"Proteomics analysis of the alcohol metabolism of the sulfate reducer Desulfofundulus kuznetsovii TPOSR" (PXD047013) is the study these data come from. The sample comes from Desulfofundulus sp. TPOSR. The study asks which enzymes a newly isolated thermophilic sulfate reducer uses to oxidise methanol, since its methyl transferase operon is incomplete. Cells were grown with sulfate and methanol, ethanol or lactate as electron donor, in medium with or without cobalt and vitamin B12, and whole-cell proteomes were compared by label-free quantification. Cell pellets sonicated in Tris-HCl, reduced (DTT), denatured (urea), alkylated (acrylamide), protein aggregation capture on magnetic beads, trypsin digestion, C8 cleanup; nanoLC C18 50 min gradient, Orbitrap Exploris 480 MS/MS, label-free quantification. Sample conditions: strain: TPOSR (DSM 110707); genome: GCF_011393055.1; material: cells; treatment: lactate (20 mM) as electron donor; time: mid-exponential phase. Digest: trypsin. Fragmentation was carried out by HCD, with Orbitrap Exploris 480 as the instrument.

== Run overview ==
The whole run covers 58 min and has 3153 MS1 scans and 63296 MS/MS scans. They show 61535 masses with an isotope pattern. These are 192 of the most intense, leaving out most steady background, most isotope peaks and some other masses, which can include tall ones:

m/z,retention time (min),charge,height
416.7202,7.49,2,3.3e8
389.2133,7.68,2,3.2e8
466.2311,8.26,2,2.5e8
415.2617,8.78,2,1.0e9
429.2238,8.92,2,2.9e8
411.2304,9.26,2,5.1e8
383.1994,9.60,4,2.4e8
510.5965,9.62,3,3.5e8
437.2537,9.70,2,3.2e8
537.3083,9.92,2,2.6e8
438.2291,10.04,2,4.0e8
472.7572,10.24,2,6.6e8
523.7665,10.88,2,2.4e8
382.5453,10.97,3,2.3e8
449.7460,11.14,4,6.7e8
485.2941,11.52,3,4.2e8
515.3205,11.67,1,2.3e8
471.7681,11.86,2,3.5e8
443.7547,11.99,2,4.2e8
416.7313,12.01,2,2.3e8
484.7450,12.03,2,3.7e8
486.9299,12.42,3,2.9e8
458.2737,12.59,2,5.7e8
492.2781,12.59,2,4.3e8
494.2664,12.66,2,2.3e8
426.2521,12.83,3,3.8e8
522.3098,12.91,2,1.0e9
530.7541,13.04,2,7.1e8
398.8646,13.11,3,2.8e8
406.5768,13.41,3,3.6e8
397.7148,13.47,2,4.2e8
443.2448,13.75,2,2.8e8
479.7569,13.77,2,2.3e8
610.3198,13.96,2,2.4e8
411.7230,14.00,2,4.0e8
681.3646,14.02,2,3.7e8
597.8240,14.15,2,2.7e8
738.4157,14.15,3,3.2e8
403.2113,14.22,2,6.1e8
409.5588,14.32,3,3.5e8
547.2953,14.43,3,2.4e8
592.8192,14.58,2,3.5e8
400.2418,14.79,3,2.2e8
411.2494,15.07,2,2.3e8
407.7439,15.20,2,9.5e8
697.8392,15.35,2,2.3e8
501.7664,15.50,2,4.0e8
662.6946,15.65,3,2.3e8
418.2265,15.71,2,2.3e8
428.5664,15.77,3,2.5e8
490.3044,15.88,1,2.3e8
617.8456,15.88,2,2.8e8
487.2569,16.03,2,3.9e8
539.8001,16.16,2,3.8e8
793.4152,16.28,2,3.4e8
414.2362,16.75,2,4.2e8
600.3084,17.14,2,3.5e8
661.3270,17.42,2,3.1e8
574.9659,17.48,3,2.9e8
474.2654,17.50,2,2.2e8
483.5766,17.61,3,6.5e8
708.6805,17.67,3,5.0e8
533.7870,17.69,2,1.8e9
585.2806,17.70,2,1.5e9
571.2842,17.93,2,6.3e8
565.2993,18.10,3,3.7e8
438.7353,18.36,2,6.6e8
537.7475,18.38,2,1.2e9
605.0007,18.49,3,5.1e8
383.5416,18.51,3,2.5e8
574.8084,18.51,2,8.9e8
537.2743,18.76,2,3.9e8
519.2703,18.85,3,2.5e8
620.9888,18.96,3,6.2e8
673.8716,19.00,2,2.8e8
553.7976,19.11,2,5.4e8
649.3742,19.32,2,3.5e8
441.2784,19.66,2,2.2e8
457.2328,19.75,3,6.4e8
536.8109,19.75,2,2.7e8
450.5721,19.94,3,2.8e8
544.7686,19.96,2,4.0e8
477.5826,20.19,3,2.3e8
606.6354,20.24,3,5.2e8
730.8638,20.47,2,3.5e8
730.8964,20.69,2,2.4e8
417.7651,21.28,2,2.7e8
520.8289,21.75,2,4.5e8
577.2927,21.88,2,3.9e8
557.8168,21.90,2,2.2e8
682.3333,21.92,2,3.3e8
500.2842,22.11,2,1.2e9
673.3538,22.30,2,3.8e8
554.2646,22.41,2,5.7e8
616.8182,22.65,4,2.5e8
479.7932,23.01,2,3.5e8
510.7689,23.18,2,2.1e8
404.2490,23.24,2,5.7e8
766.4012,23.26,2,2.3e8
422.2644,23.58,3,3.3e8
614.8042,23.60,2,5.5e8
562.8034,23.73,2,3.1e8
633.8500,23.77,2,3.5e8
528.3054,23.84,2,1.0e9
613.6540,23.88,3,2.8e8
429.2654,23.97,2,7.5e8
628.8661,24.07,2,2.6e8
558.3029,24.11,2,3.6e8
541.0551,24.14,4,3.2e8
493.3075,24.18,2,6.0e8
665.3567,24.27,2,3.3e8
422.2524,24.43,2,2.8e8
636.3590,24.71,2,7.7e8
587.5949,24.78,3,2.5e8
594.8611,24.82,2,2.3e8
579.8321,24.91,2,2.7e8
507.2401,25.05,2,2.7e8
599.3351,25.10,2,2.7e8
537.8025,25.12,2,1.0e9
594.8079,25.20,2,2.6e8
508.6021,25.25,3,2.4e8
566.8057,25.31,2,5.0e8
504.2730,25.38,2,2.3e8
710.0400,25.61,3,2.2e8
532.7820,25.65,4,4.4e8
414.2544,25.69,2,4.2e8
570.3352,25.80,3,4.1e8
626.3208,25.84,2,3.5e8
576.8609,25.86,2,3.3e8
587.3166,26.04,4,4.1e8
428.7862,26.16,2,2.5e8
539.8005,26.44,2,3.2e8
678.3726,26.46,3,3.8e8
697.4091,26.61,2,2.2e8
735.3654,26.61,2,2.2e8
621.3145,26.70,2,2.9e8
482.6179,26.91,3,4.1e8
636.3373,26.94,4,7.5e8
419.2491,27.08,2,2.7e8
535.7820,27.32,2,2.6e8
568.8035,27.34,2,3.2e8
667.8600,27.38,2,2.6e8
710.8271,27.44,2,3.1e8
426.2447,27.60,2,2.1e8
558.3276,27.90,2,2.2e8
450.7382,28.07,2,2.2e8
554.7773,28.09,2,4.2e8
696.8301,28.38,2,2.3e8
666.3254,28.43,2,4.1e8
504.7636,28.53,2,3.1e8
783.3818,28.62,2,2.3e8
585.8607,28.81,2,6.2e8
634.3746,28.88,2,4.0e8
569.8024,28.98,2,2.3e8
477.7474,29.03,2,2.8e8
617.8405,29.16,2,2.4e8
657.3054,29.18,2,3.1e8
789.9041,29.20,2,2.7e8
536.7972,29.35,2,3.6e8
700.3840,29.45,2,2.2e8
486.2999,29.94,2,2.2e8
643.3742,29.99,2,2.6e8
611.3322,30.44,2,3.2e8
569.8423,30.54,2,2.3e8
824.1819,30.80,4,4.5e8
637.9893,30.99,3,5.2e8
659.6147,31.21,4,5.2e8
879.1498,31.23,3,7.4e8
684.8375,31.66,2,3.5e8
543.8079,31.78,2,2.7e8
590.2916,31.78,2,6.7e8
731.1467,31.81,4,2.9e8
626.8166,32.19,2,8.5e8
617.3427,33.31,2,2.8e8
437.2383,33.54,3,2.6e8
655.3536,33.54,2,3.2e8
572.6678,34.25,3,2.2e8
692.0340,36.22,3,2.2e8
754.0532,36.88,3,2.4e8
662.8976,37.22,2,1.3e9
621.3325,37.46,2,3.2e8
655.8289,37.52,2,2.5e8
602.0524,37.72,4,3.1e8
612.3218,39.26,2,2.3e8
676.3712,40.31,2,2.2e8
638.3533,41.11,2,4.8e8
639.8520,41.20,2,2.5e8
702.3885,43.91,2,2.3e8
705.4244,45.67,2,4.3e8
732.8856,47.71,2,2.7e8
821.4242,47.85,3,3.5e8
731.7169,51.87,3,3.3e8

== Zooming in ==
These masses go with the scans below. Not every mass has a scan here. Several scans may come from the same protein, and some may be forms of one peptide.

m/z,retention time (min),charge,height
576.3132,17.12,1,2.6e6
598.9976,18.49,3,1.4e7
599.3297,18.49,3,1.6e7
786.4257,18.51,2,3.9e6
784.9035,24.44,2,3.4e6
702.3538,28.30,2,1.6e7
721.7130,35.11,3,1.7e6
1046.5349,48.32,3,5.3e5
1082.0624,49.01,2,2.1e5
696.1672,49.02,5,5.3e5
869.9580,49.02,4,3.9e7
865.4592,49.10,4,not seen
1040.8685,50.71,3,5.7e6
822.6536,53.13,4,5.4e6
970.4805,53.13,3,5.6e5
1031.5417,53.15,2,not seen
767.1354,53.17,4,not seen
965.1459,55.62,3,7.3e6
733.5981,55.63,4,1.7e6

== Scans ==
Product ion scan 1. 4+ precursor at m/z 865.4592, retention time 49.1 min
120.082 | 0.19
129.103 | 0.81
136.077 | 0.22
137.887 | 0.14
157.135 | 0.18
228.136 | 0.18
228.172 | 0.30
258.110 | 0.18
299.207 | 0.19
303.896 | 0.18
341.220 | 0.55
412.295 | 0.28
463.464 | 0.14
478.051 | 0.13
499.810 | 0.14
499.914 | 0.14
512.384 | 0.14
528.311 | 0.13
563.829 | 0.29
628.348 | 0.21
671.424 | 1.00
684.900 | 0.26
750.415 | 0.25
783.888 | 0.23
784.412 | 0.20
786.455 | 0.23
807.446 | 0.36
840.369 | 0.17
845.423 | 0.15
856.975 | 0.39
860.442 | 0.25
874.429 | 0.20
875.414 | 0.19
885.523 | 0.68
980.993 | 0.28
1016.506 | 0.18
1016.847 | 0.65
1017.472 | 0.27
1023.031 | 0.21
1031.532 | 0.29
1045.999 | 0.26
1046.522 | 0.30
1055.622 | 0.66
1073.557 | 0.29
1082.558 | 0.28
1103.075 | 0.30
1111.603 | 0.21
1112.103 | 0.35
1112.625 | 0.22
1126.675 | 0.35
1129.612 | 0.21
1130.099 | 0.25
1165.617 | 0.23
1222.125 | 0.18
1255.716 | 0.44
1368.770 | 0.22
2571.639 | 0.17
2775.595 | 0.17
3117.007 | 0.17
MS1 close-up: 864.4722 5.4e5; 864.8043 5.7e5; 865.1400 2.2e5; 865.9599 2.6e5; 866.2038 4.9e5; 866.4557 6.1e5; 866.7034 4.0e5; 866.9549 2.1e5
Assigned peaks:
  120.082 F immonium
  136.077 Y immonium
  228.172 b2
  258.110 int EAG
  299.207 b3
  341.220 int AGIV
  412.295 b4
  499.810 y9++
  528.311 y10++
  563.829 y11++
  628.348 y12++
  671.424 y6
  684.900 y13++
  750.415 y14++
  783.888 b16-NH3++
  786.455 y7
  807.446 y15++
  856.975 y16++
  885.523 y8
  1016.506 b10
  1023.031 y19-NH3++
  1031.532 y19++
  1045.999 b20++
  1055.622 y10
  1126.675 y11
  1129.612 y21++
  1222.125 y23++
  1255.716 y12
  1368.770 y13
Best hit: VKALPDGMGFNALT(-18.01)GEYVNMIEAGIVDPAKVTR (confidence 75%); VKALPD(-18.01)GMGFNALTGEYVNMIEAGIVDPAKVTR (confidence 10%)
Same sequence; the site is what is uncertain.
From: Chaperonin GroEL (groEL, A0A1M6E6S5, Desulfofundulus thermosubterraneus), if the peptide is right

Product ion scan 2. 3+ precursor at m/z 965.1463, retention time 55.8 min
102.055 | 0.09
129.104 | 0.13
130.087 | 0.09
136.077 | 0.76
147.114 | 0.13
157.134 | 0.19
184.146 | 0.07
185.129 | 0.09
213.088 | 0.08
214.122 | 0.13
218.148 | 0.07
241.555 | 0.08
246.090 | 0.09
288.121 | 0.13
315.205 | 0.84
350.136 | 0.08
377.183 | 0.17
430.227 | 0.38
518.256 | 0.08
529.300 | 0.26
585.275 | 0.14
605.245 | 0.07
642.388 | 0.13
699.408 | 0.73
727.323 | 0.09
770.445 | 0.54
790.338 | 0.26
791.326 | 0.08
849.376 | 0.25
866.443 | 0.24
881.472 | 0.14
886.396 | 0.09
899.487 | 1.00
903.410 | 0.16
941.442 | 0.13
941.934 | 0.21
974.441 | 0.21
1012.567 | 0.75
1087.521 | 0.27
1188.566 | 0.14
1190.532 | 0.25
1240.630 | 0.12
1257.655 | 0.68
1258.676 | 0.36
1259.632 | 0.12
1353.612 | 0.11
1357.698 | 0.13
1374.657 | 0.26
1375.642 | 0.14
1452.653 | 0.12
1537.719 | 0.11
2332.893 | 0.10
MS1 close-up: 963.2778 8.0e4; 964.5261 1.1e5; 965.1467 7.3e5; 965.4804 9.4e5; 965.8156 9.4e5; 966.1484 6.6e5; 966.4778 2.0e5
Assigned peaks:
  102.055 E immonium
  129.104 y1-H2O
  130.087 y1-NH3
  136.077 Y immonium
  147.114 y1
  157.134 a2
  185.129 b2
  213.088 int PD
  218.148 y2
  246.090 int NM
  288.121 int TGE
  315.205 y3
  350.136 int GEY
  377.183 int YVN
  430.227 y4
  529.300 y5
  585.275 b6
  605.245 int PDGMGF
  642.388 y6
  699.408 y7
  770.445 y8
  881.472 y9-H2O
  899.487 y9
  903.410 b9
  974.441 b10
  1012.567 y10
  1087.521 b11
  1188.566 b12
  1240.630 y12-NH3
  1257.655 y12
  1374.657 b14
  1537.719 b15
Best hit: ALPDGMGFNALTGEYVNMIEAGIVDPAK (confidence 99%)
From: Chaperonin GroEL (groEL, A0A1M6E6S5, Desulfofundulus thermosubterraneus)

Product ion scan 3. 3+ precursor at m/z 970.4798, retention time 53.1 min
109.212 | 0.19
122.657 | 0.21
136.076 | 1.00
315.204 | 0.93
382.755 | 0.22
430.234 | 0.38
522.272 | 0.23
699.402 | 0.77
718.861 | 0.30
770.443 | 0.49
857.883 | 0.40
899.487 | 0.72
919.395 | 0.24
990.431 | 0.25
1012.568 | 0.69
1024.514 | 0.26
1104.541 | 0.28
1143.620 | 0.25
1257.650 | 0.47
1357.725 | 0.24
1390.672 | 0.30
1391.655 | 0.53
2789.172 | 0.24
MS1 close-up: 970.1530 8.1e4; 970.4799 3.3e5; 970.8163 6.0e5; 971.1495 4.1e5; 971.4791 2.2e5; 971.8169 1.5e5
Relative to scan 2, this peptide measures about 16.00 Da heavier. Recurring here: scan 2's y3, y4, y7, y8, y9, y10 and y12. Moved by the same mass: scan 2's b9 to 919.395, b10 to 990.431.
Assigned peaks:
  136.076 Y immonium
  315.204 y3
  430.234 y4
  699.402 y7
  770.443 y8
  899.487 y9
  919.395 b9
  990.431 b10
  1012.568 y10
  1143.620 y11
  1257.650 y12
Best hit: ALPDGM(+15.99)GFNALTGEYVNMIEAGIVDPAK (confidence 90%)
From: Chaperonin GroEL (groEL, A0A1M6E6S5, Desulfofundulus thermosubterraneus)

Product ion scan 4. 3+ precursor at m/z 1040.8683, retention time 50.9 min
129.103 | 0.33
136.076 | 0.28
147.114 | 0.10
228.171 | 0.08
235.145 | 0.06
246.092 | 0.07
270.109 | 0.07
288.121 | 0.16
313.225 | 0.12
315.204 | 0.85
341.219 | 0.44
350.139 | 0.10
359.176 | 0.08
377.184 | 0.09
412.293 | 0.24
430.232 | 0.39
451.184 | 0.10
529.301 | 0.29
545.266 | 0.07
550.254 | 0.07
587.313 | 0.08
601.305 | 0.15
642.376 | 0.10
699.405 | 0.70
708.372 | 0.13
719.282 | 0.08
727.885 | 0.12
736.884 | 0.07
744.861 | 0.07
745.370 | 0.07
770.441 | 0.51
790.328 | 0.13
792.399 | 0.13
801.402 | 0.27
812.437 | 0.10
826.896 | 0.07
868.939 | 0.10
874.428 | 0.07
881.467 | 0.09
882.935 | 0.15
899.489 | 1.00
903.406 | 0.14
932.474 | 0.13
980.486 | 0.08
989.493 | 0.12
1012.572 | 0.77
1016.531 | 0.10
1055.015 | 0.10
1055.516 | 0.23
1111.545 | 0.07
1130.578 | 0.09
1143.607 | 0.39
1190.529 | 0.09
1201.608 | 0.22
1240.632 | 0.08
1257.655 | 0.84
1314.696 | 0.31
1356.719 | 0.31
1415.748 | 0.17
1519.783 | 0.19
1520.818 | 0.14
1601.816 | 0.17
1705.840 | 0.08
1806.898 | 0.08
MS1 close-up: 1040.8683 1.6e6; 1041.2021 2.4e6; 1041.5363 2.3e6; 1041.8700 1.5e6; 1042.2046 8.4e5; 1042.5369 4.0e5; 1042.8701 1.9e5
Relative to scan 2, the neutral mass is about 227.17 Da heavier. Recurring here: scan 2's y4, y5, y6, y7, y8, y9, y10 and y12. Moved by the same mass: scan 2's b2 to 412.293 (b4 here), b6 to 812.437 (b8 here), b9 to 1130.578 (b11 here), b10 to 1201.608 (b12 here), b11 to 1314.696 (b13 here).
Assigned peaks:
  129.103 y1-H2O
  136.076 Y immonium
  147.114 y1
  228.171 b2
  246.092 int NM
  270.109 int PDG
  288.121 int TGE
  313.225 int KAL
  315.204 y3
  341.219 int AGIV
  359.176 int NMI
  377.184 int YVN
  412.293 b4
  430.232 y4
  451.184 int TGEY
  529.301 y5
  601.305 b12++
  642.376 y6
  699.405 y7
  708.372 b14++
  727.885 b15-H2O++
  736.884 b15++
  770.441 y8
  792.399 b16-H2O++
  801.402 b16++
  812.437 b8
  874.428 b17-NH3++
  881.467 y9-H2O
  882.935 b17++
  899.489 y9
  932.474 b18++
  980.486 b19-H2O++
  989.493 b19++
  1012.572 y10
  1016.531 b10
  1055.015 b20++
  1055.516 b20++ M+1
  1111.545 b21++
  1130.578 b11
  1143.607 y11
  1201.608 b12
  1240.632 y12-NH3
  1257.655 y12
  1314.696 b13
  1356.719 y13
  1415.748 b14
  1519.783 y14
  1601.816 b16
  1705.840 y16
  1806.898 y17
Best hit: VKALPDGMGFNALTGEYVNMIEAGIVDPAK (confidence 99%)
From: Chaperonin GroEL (groEL, A0A1M6E6S5, Desulfofundulus thermosubterraneus)

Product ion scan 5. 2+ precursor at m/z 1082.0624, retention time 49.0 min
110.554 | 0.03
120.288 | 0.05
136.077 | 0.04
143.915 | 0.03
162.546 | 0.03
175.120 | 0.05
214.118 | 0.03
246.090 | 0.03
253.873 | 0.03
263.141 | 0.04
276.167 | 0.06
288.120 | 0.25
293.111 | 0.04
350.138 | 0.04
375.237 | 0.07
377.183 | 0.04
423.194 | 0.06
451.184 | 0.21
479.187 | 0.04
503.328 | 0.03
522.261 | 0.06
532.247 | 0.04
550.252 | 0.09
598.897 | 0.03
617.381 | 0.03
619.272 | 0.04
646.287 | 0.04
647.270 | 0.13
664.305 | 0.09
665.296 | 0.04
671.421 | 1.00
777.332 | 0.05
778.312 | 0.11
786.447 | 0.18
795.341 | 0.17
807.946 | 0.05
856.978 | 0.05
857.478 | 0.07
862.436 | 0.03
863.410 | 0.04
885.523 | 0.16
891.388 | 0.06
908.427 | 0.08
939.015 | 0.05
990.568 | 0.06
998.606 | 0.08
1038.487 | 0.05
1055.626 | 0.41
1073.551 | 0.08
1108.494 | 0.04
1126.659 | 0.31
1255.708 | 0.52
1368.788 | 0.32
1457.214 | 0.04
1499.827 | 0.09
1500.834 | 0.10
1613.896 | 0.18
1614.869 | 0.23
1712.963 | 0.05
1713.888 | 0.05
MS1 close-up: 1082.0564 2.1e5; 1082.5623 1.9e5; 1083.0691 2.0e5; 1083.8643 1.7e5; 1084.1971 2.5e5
Assigned peaks:
  136.077 Y immonium
  175.120 y1
  214.118 int VN
  246.090 int NM
  263.141 int YV
  276.167 y2
  288.120 b3
  350.138 int GEY
  375.237 y3
  377.183 int YVN
  451.184 b4
  503.328 y4
  522.261 a5
  532.247 b5-H2O
  550.252 b5
  646.287 b6-H2O
  647.270 b6-NH3
  664.305 b6
  671.421 y6
  777.332 b7-H2O
  778.312 b7-NH3
  786.447 y7
  795.341 b7
  856.978 y16++
  857.478 y16++ M+1
  885.523 y8
  891.388 b8-NH3
  908.427 b8
  998.606 y9
  1055.626 y10
  1073.551 precursor-NH3++
  1108.494 b10
  1126.659 y11
  1255.708 y12
  1368.788 y13
  1499.827 y14
  1500.834 y14 M+1
  1613.896 y15
  1712.963 y16
Best hit: TGEYVNMIEAGIVDPAKVTR (confidence 99%)
From: Chaperonin GroEL (groEL, A0A1M6E6S5, Desulfofundulus thermosubterraneus)

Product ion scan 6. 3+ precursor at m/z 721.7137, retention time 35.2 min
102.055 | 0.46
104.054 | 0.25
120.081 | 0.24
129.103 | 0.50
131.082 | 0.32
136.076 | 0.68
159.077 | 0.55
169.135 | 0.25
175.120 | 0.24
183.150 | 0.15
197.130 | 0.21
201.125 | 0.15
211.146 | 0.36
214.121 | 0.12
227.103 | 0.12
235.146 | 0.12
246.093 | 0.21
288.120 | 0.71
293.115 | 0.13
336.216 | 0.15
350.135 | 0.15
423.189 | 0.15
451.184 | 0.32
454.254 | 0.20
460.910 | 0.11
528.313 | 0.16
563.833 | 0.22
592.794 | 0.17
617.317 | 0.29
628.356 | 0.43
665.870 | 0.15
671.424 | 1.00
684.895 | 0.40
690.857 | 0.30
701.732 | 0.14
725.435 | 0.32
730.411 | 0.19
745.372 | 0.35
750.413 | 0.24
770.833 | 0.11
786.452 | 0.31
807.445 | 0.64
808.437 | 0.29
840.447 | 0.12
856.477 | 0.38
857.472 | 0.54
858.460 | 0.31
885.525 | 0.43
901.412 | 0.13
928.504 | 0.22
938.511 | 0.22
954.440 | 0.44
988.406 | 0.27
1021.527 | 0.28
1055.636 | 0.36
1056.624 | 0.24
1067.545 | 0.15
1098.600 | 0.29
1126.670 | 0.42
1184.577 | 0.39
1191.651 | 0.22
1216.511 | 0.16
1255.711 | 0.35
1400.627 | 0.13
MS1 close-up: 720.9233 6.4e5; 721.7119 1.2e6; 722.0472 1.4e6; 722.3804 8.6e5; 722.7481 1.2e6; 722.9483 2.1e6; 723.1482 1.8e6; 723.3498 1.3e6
Same neutral mass as scan 5, in a different charge state, but 14 min earlier. Shared peaks include scan 5's b4, y1, y6, y7, y8, y10, y11 and y12.
Assigned peaks:
  102.055 E immonium
  104.054 M immonium
  131.082 a2
  136.076 Y immonium
  159.077 b2
  175.120 y1
  201.125 int VT
  214.121 int VN
  246.093 int NM
  288.120 b3
  293.115 int EY
  336.216 y6++
  350.135 int GEY
  423.189 a4
  451.184 b4
  528.313 y10++
  563.833 y11++
  628.356 y12++
  671.424 y6
  684.895 y13++
  750.413 y14++
  786.452 y7
  807.445 y15++
  885.525 y8
  938.511 y17++
  1055.636 y10
  1126.670 y11
  1255.711 y12
Best hit: TGEYVNMIEAGIVDPAKVTR (confidence 99%)
From: Chaperonin GroEL (groEL, A0A1M6E6S5, Desulfofundulus thermosubterraneus)

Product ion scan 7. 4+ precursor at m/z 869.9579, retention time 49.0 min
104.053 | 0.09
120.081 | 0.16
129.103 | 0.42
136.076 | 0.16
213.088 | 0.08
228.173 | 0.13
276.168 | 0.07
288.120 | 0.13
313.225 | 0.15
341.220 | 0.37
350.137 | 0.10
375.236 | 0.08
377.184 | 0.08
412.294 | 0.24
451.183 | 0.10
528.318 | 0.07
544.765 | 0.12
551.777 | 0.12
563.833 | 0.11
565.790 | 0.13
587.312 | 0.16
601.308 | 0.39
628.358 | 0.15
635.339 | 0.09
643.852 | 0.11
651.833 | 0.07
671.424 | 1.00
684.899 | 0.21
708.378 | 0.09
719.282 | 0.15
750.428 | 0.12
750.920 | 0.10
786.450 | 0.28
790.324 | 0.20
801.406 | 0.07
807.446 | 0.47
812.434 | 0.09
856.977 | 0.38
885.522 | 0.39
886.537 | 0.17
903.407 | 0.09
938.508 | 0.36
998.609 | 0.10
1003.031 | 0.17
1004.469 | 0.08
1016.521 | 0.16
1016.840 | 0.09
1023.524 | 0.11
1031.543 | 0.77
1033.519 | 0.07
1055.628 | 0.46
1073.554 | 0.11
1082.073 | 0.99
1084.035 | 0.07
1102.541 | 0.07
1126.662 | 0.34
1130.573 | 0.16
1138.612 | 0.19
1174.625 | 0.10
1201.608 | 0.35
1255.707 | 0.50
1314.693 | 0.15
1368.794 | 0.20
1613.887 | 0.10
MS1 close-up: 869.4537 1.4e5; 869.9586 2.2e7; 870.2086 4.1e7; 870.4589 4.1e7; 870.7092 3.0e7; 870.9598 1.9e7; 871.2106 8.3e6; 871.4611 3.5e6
Against scan 4, this peptide measures about 356.22 Da heavier. The peaks in common include scan 4's b8, b10, b11, b12, b12++, b13, b14++ and b16++. Moved by the same mass: scan 4's y3 to 671.424 (y6 here), y4 to 786.450 (y7 here), y5 to 885.522 (y8 here), y6 to 998.609 (y9 here), y7 to 1055.628 (y10 here).
Assigned peaks:
  104.053 M immonium
  120.081 F immonium
  136.076 Y immonium
  213.088 int PD
  228.173 b2
  276.168 y2
  288.120 int TGE
  313.225 int KAL
  341.220 int AGIV
  350.137 int GEY
  375.236 y3
  377.184 int YVN
  412.294 b4
  451.183 int TGEY
  528.318 y10++
  563.833 y11++
  565.790 b11++
  601.308 b12++
  628.358 y12++
  671.424 y6
  684.899 y13++
  708.378 b14++
  750.428 y14++
  786.450 y7
  801.406 b16++
  807.446 y15++
  812.434 b8
  856.977 y16++
  885.522 y8
  938.508 y17++
  998.609 y9
  1003.031 y18++
  1016.521 b10
  1031.543 y19++
  1055.628 y10
  1073.554 y20-NH3++
  1082.073 y20++
  1102.541 b21-H2O++
  1126.662 y11
  1130.573 b11
  1138.612 y21++
  1201.608 b12
  1255.707 y12
  1314.693 b13
  1368.794 y13
  1613.887 y15
Best hit: VKALPDGMGFNALTGEYVNMIEAGIVDPAKVTR (confidence 99%)
From: Chaperonin GroEL (groEL, A0A1M6E6S5, Desulfofundulus thermosubterraneus)

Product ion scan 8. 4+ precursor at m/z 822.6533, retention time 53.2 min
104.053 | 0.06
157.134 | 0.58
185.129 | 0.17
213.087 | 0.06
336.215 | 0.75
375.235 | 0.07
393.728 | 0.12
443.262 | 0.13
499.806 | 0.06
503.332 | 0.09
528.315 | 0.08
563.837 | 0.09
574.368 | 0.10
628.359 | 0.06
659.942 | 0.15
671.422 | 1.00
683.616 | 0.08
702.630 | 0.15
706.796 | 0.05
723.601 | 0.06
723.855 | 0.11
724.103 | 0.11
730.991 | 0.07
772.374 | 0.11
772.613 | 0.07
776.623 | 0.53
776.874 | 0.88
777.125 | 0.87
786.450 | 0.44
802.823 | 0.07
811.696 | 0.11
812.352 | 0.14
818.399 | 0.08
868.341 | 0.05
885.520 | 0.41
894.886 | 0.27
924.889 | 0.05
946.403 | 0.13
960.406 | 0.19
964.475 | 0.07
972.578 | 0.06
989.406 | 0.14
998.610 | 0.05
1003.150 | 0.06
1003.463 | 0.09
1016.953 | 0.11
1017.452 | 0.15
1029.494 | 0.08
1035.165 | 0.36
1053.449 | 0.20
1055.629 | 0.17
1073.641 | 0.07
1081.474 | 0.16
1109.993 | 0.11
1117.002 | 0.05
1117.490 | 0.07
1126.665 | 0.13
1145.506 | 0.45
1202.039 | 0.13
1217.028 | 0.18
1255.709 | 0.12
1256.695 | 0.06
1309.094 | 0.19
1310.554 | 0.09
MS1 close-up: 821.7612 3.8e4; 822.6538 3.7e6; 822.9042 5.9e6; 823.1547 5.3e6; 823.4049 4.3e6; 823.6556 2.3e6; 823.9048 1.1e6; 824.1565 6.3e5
Assigned peaks:
  104.053 M immonium
  157.134 a2
  185.129 b2
  213.087 int PD
  336.215 y6++
  375.235 y3
  393.728 y7++
  443.262 y8++
  499.806 y9++
  503.332 y4
  528.315 y10++
  563.837 y11++
  574.368 y5
  628.359 y12++
  671.422 y6
  776.623 y29++++
  776.874 y29++++ M+1
  777.125 y29++++ M+2
  786.450 y7
  818.399 precursor-NH3++++
  885.520 y8
  964.475 y27+++
  998.610 y9
  1035.165 y29+++
  1055.629 y10
  1126.665 y11
  1255.709 y12
Best hit: ALPDGMGFNALTGEYVNMIEAGIVDPAKVTR with a calcium ion in place of two protons (+37.947 Da); the site is not settled (confidence 40%)
From: Chaperonin GroEL (groEL, A0A1M6E6S5, Desulfofundulus thermosubterraneus), if the peptide is right

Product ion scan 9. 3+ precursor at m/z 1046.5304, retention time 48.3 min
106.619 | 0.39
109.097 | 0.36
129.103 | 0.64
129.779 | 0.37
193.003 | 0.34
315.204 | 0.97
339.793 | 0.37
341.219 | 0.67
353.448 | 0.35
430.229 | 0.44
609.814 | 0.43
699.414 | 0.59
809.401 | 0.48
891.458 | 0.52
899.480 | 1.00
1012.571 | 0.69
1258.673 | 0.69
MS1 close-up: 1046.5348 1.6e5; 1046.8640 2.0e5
Assigned peaks:
  129.103 y1-H2O
  315.204 y3
  341.219 int AGIV
  430.229 y4
  699.414 y7
  809.401 b16++
  899.480 y9
  1012.571 y10
Best hit: VKALPDGM(+15.99)GFNALTGEYVNMIEAGIVDPAK with an M+1 precursor (confidence 30%); VKALPDGM(+15.99)GFNALTGEYVN(+0.98)MIEAGIVDPAK (confidence 20%)
Deamidation and a 13C precursor both add about 1 Da.
From: Chaperonin GroEL (groEL, A0A1M6E6S5, Desulfofundulus thermosubterraneus), if the peptide is right

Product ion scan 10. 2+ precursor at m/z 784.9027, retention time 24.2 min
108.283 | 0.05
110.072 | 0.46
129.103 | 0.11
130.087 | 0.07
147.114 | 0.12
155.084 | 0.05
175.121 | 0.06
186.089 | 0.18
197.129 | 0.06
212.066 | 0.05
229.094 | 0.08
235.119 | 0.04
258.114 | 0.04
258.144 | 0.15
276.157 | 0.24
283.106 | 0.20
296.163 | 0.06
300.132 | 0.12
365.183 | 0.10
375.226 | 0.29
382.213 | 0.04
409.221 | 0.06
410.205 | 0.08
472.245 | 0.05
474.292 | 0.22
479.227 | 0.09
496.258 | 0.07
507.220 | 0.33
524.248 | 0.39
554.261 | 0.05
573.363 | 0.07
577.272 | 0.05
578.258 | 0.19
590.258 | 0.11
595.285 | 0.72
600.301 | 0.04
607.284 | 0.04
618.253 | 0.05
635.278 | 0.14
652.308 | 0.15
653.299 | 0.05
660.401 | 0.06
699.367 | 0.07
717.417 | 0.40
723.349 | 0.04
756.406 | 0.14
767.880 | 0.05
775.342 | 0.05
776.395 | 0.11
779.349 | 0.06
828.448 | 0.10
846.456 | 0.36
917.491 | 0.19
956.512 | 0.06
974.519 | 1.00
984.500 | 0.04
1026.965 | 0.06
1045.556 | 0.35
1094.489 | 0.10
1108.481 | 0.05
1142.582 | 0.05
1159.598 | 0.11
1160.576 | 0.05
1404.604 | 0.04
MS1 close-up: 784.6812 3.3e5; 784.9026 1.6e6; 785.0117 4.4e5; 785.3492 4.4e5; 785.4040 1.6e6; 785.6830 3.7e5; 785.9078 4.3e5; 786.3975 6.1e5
Assigned peaks:
  129.103 y1-H2O
  130.087 y1-NH3
  147.114 y1
  186.089 int AN
  197.129 a2
  229.094 int NN
  258.144 y2-H2O
  276.157 y2
  296.163 b3
  300.132 int ANN
  375.226 y3
  382.213 a4
  410.205 b4
  474.292 y4
  507.220 b5-NH3
  524.248 b5
  573.363 y5
  577.272 b6-H2O
  578.258 b6-NH3
  595.285 b6
  635.278 b7-NH3
  652.308 b7
  660.401 y6
  717.417 y7
  723.349 b8
  776.395 precursor-NH3++
  828.448 y8-H2O
  846.456 y8
  917.491 y9
  956.512 y10-H2O
  974.519 y10
  1045.556 y11
  1142.582 y12-NH3
  1159.598 y12
Best hit: (-17.03)-QIANNAGAEGSVVVEK (confidence 99%)
From: Chaperonin GroEL (groEL, A0A1M6E6S5, Desulfofundulus thermosubterraneus)

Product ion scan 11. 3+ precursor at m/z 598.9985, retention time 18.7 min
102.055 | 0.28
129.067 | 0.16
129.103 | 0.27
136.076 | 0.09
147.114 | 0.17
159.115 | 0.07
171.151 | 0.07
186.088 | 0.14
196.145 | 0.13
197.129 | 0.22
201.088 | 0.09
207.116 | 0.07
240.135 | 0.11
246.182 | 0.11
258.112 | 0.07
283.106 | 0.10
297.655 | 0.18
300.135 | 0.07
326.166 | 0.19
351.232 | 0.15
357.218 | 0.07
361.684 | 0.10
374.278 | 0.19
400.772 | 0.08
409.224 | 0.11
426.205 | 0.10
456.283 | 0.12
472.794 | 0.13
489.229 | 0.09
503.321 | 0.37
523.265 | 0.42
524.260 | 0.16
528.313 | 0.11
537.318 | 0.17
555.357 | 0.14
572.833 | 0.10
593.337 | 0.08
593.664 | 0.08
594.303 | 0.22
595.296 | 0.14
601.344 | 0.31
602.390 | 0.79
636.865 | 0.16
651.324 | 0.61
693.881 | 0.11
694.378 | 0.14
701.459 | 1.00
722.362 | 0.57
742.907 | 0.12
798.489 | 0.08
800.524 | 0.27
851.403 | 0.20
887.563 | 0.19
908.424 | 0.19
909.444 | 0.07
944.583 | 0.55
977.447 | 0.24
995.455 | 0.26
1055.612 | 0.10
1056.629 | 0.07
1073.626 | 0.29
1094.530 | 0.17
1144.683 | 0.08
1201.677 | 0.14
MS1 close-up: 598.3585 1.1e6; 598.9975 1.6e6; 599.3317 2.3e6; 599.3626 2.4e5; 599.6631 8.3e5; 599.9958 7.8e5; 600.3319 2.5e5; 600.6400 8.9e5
Assigned peaks: no assignments
Best hit: not identified

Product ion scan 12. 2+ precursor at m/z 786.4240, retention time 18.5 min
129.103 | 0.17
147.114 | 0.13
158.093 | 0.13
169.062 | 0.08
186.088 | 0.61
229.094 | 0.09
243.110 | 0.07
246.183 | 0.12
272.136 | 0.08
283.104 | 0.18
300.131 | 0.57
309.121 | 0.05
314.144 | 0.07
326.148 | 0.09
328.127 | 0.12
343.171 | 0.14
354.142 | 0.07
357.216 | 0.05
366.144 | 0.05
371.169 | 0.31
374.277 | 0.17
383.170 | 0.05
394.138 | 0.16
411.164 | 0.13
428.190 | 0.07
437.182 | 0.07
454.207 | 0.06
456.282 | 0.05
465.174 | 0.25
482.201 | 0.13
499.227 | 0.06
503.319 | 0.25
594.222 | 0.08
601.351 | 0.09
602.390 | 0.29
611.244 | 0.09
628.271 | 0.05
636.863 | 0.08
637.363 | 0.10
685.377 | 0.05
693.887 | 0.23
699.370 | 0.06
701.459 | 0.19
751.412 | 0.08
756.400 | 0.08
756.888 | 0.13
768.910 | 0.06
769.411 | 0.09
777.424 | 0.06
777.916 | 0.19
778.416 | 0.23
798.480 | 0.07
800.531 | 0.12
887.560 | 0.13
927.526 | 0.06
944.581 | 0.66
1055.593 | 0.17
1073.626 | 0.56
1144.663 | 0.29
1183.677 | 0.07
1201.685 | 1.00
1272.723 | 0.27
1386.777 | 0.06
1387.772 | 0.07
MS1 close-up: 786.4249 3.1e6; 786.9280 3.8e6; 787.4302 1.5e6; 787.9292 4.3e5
Assigned peaks:
  129.103 y1-H2O
  147.114 y1
  158.093 a2
  169.062 b2-NH3
  186.088 b2
  229.094 int NN
  243.110 int NAG
  246.183 y2
  272.136 a3
  283.104 b3-NH3
  300.131 b3
  314.144 int NAGA
  343.171 a4
  354.142 b4-NH3
  357.216 int VEK
  371.169 b4
  374.277 y3
  411.164 b5-NH3
  428.190 b5
  456.282 int VVEK
  482.201 b6-NH3
  499.227 b6
  503.319 y4
  601.351 y12++
  602.390 y5
  611.244 b7-NH3
  628.271 b7
  636.863 y13++
  637.363 y13++ M+1
  685.377 y14-NH3++
  693.887 y14++
  701.459 y6
  777.424 precursor-H2O++
  777.916 precursor-NH3++
  778.416 precursor-NH3++ M+1
  800.531 y7
  887.560 y8
  944.581 y9
  1073.626 y10
  1144.663 y11
  1183.677 y12-H2O
  1201.685 y12
  1272.723 y13
  1386.777 y14
  1387.772 y14 M+1
Best hit: ANNAGAEGSVVVEKVK (confidence 99%)
From: Chaperonin GroEL (groEL, A0A1M6E6S5, Desulfofundulus thermosubterraneus)

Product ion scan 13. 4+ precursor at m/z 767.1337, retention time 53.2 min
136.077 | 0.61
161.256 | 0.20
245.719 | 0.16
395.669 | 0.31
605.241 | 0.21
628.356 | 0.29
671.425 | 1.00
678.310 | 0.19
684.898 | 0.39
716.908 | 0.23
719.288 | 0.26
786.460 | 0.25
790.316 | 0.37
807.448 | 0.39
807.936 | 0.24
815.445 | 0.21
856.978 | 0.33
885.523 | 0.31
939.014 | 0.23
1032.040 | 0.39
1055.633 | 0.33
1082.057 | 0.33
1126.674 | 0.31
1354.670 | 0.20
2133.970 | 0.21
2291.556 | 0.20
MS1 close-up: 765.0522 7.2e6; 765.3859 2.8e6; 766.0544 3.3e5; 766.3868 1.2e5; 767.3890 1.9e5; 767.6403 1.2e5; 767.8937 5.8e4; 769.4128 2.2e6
Against scan 7, this peptide measures about 411.30 Da lighter. The peaks in common include scan 7's y8, y10, y11, y12++, y13++, y15++, y16++ and y20++. Moved by the same mass: that scan's b11 to 719.288 (b7 here), b12 to 790.316 (b8 here).
Assigned peaks:
  136.077 Y immonium
  605.241 b6
  628.356 y12++
  671.425 y6
  684.898 y13++
  719.288 b7
  786.460 y7
  790.316 b8
  807.448 y15++
  856.978 y16++
  885.523 y8
  1055.633 y10
  1082.057 y20++
  1126.674 y11
Best hit: PDGMGFNALTGEYVNMIEAGIVDPAKVTR (confidence 90%)
From: Chaperonin GroEL (groEL, A0A1M6E6S5, Desulfofundulus thermosubterraneus)

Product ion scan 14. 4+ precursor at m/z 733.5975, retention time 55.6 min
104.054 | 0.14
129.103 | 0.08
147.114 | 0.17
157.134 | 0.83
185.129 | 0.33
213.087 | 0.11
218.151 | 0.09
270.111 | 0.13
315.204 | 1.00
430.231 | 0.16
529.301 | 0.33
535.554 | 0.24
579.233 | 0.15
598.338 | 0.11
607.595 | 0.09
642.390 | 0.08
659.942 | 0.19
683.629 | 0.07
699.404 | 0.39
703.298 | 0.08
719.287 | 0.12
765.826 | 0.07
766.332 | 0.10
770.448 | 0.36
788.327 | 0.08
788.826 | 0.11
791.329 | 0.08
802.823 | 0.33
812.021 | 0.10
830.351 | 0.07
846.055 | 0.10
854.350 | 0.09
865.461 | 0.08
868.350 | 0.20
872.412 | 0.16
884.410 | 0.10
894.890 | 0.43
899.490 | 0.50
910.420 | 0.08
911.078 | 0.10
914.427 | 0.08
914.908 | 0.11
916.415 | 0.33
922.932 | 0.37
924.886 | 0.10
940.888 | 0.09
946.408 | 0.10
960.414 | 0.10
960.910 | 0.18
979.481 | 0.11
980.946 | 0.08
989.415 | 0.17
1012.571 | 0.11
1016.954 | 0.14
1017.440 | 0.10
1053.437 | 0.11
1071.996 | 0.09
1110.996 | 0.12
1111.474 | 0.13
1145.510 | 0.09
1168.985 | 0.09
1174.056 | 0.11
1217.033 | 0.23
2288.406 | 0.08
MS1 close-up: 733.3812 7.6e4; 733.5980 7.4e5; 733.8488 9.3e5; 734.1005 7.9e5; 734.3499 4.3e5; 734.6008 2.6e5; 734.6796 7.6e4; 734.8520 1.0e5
Against scan 2, this peptide measures about 37.94 Da heavier. The peaks in common include that scan's y3, y4, y5, y6, y7, y8, y9 and y10.
Assigned peaks:
  104.054 M immonium
  129.103 y1-H2O
  147.114 y1
  157.134 a2
  185.129 b2
  213.087 int PD
  218.151 y2
  270.111 int PDG
  315.204 y3
  430.231 y4
  529.301 y5
  642.390 y6
  699.404 y7
  770.448 y8
  872.412 y16++
  899.490 y9
  914.427 y17-NH3++
  922.932 y17++
  979.481 y18++
  1012.571 y10
  1071.996 y20++
  1174.056 y22++
Best hit: ALPDGMGFNALTGEYVNMIEAGIVDPAK and a calcium ion in place of two protons (+37.947 Da), position not fixed by the fragments (confidence 90%)
From: Chaperonin GroEL (groEL, A0A1M6E6S5, Desulfofundulus thermosubterraneus)

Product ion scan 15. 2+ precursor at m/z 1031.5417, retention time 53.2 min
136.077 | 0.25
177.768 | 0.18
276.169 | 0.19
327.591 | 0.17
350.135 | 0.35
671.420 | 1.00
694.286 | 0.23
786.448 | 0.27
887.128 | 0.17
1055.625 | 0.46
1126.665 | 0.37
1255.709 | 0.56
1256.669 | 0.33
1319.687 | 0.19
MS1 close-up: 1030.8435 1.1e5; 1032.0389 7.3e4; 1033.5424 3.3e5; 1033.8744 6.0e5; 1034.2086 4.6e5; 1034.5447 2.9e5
Compared with scan 5, the neutral mass is about 101.04 Da lighter. The peaks in common include that scan's y2, y6, y7, y10, y11 and y12. Moved by the same mass: scan 5's b4 to 350.135 (b3 here), b7 to 694.286 (b6 here).
Assigned peaks:
  136.077 Y immonium
  276.169 y2
  350.135 b3
  671.420 y6
  694.286 b6
  786.448 y7
  1055.625 y10
  1126.665 y11
  1255.709 y12
Best hit: GEYVNMIEAGIVDPAKVTR (confidence 90%)
From: Chaperonin GroEL (groEL, A0A1M6E6S5, Desulfofundulus thermosubterraneus)

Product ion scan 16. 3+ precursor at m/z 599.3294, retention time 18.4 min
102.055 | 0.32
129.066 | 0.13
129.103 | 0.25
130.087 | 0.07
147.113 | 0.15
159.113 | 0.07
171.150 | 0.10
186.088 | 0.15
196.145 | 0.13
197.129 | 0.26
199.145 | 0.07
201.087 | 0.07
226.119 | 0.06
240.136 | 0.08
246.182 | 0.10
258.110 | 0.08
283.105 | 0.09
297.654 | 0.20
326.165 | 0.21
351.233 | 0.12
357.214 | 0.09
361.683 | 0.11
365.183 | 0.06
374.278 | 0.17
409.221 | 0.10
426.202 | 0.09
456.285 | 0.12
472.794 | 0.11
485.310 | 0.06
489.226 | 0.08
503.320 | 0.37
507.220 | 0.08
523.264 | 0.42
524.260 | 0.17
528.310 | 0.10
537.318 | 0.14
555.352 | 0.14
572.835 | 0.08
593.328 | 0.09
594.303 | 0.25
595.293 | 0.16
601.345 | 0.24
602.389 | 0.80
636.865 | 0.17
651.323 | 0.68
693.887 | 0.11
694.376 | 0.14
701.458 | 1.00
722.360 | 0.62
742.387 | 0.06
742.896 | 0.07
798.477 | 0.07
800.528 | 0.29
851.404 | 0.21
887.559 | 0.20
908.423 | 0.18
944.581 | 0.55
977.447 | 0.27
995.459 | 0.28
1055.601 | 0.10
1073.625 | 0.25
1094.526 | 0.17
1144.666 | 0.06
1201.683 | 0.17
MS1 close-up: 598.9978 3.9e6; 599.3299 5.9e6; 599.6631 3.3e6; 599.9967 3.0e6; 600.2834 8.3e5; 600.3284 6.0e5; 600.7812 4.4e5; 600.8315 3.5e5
Compared with scan 10, this peptide measures about 227.18 Da heavier. Recurring here: scan 10's y1. Moved by the same mass: scan 10's y2 to 503.320 (y4 here), y3 to 602.389 (y5 here), y4 to 701.458 (y6 here), y5 to 800.528 (y7 here), y6 to 887.559 (y8 here).
Assigned peaks:
  102.055 E immonium
  129.066 int AG
  129.103 y1-H2O
  130.087 y1-NH3
  147.113 y1
  171.150 int VV-CO
  186.088 int AN
  197.129 a2
  199.145 int VV
  201.087 int AE
  246.182 y2
  258.110 int GAE
  351.233 y6++
  357.214 int VEK
  374.278 y3
  456.285 int VVEK
  472.794 y9++
  485.310 y4-H2O
  503.320 y4
  507.220 b5-NH3
  528.310 y10-H2O++
  537.318 y10++
  572.835 y11++
  601.345 y12++
  602.389 y5
  636.865 y13++
  693.887 y14++
  701.458 y6
  742.387 y15-NH3++
  800.528 y7
  887.559 y8
  944.581 y9
  1073.625 y10
  1144.666 y11
  1201.683 y12
Best hit: (-17.03)-QIANNAGAEGSVVVEKVK (confidence 90%)
From: Chaperonin GroEL (groEL, A0A1M6E6S5, Desulfofundulus thermosubterraneus)

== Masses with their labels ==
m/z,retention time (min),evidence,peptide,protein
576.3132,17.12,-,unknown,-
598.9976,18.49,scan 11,unknown,-
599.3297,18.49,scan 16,(-17.03)-QIANNAGAEGSVVVEKVK,groEL
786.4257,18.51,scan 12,ANNAGAEGSVVVEKVK,groEL
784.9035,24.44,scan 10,(-17.03)-QIANNAGAEGSVVVEK,groEL
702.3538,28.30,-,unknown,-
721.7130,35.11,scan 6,TGEYVNMIEAGIVDPAKVTR,groEL
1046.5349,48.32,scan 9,VKALPDGM(+15.99)GFNALTGEYVNMIEAGIVDPAK with an M+1 precursor (only a guess),"groEL, if the peptide is right"
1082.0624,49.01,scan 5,TGEYVNMIEAGIVDPAKVTR,groEL
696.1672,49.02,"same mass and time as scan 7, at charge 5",VKALPDGMGFNALTGEYVNMIEAGIVDPAKVTR,groEL
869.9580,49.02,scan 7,VKALPDGMGFNALTGEYVNMIEAGIVDPAKVTR,groEL
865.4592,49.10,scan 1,VKALPDGMGFNALT(-18.01)GEYVNMIEAGIVDPAKVTR (uncertain),"groEL, if the peptide is right"
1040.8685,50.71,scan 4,VKALPDGMGFNALTGEYVNMIEAGIVDPAK,groEL
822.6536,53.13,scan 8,"ALPDGMGFNALTGEYVNMIEAGIVDPAKVTR plus a calcium ion in place of two protons (+37.947 Da), site not determined (only a guess)","groEL, if the peptide is right"
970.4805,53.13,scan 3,ALPDGM(+15.99)GFNALTGEYVNMIEAGIVDPAK,groEL
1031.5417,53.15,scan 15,GEYVNMIEAGIVDPAKVTR,groEL
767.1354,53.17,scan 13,PDGMGFNALTGEYVNMIEAGIVDPAKVTR,groEL
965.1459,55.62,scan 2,ALPDGMGFNALTGEYVNMIEAGIVDPAK,groEL
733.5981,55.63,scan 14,ALPDGMGFNALTGEYVNMIEAGIVDPAK + a calcium ion in place of two protons (+37.947 Da) (site open),groEL

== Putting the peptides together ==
- Scans 2, 3, 4, 5, 6, 7, 10, 12, 13, 14, 15 and 16: 9 peptides of Chaperonin GroEL (groEL, A0A1M6E6S5, Desulfofundulus thermosubterraneus). These scans cover residues 452-500 of its 539 residues. Scans 1, 8 and 9 may belong here too.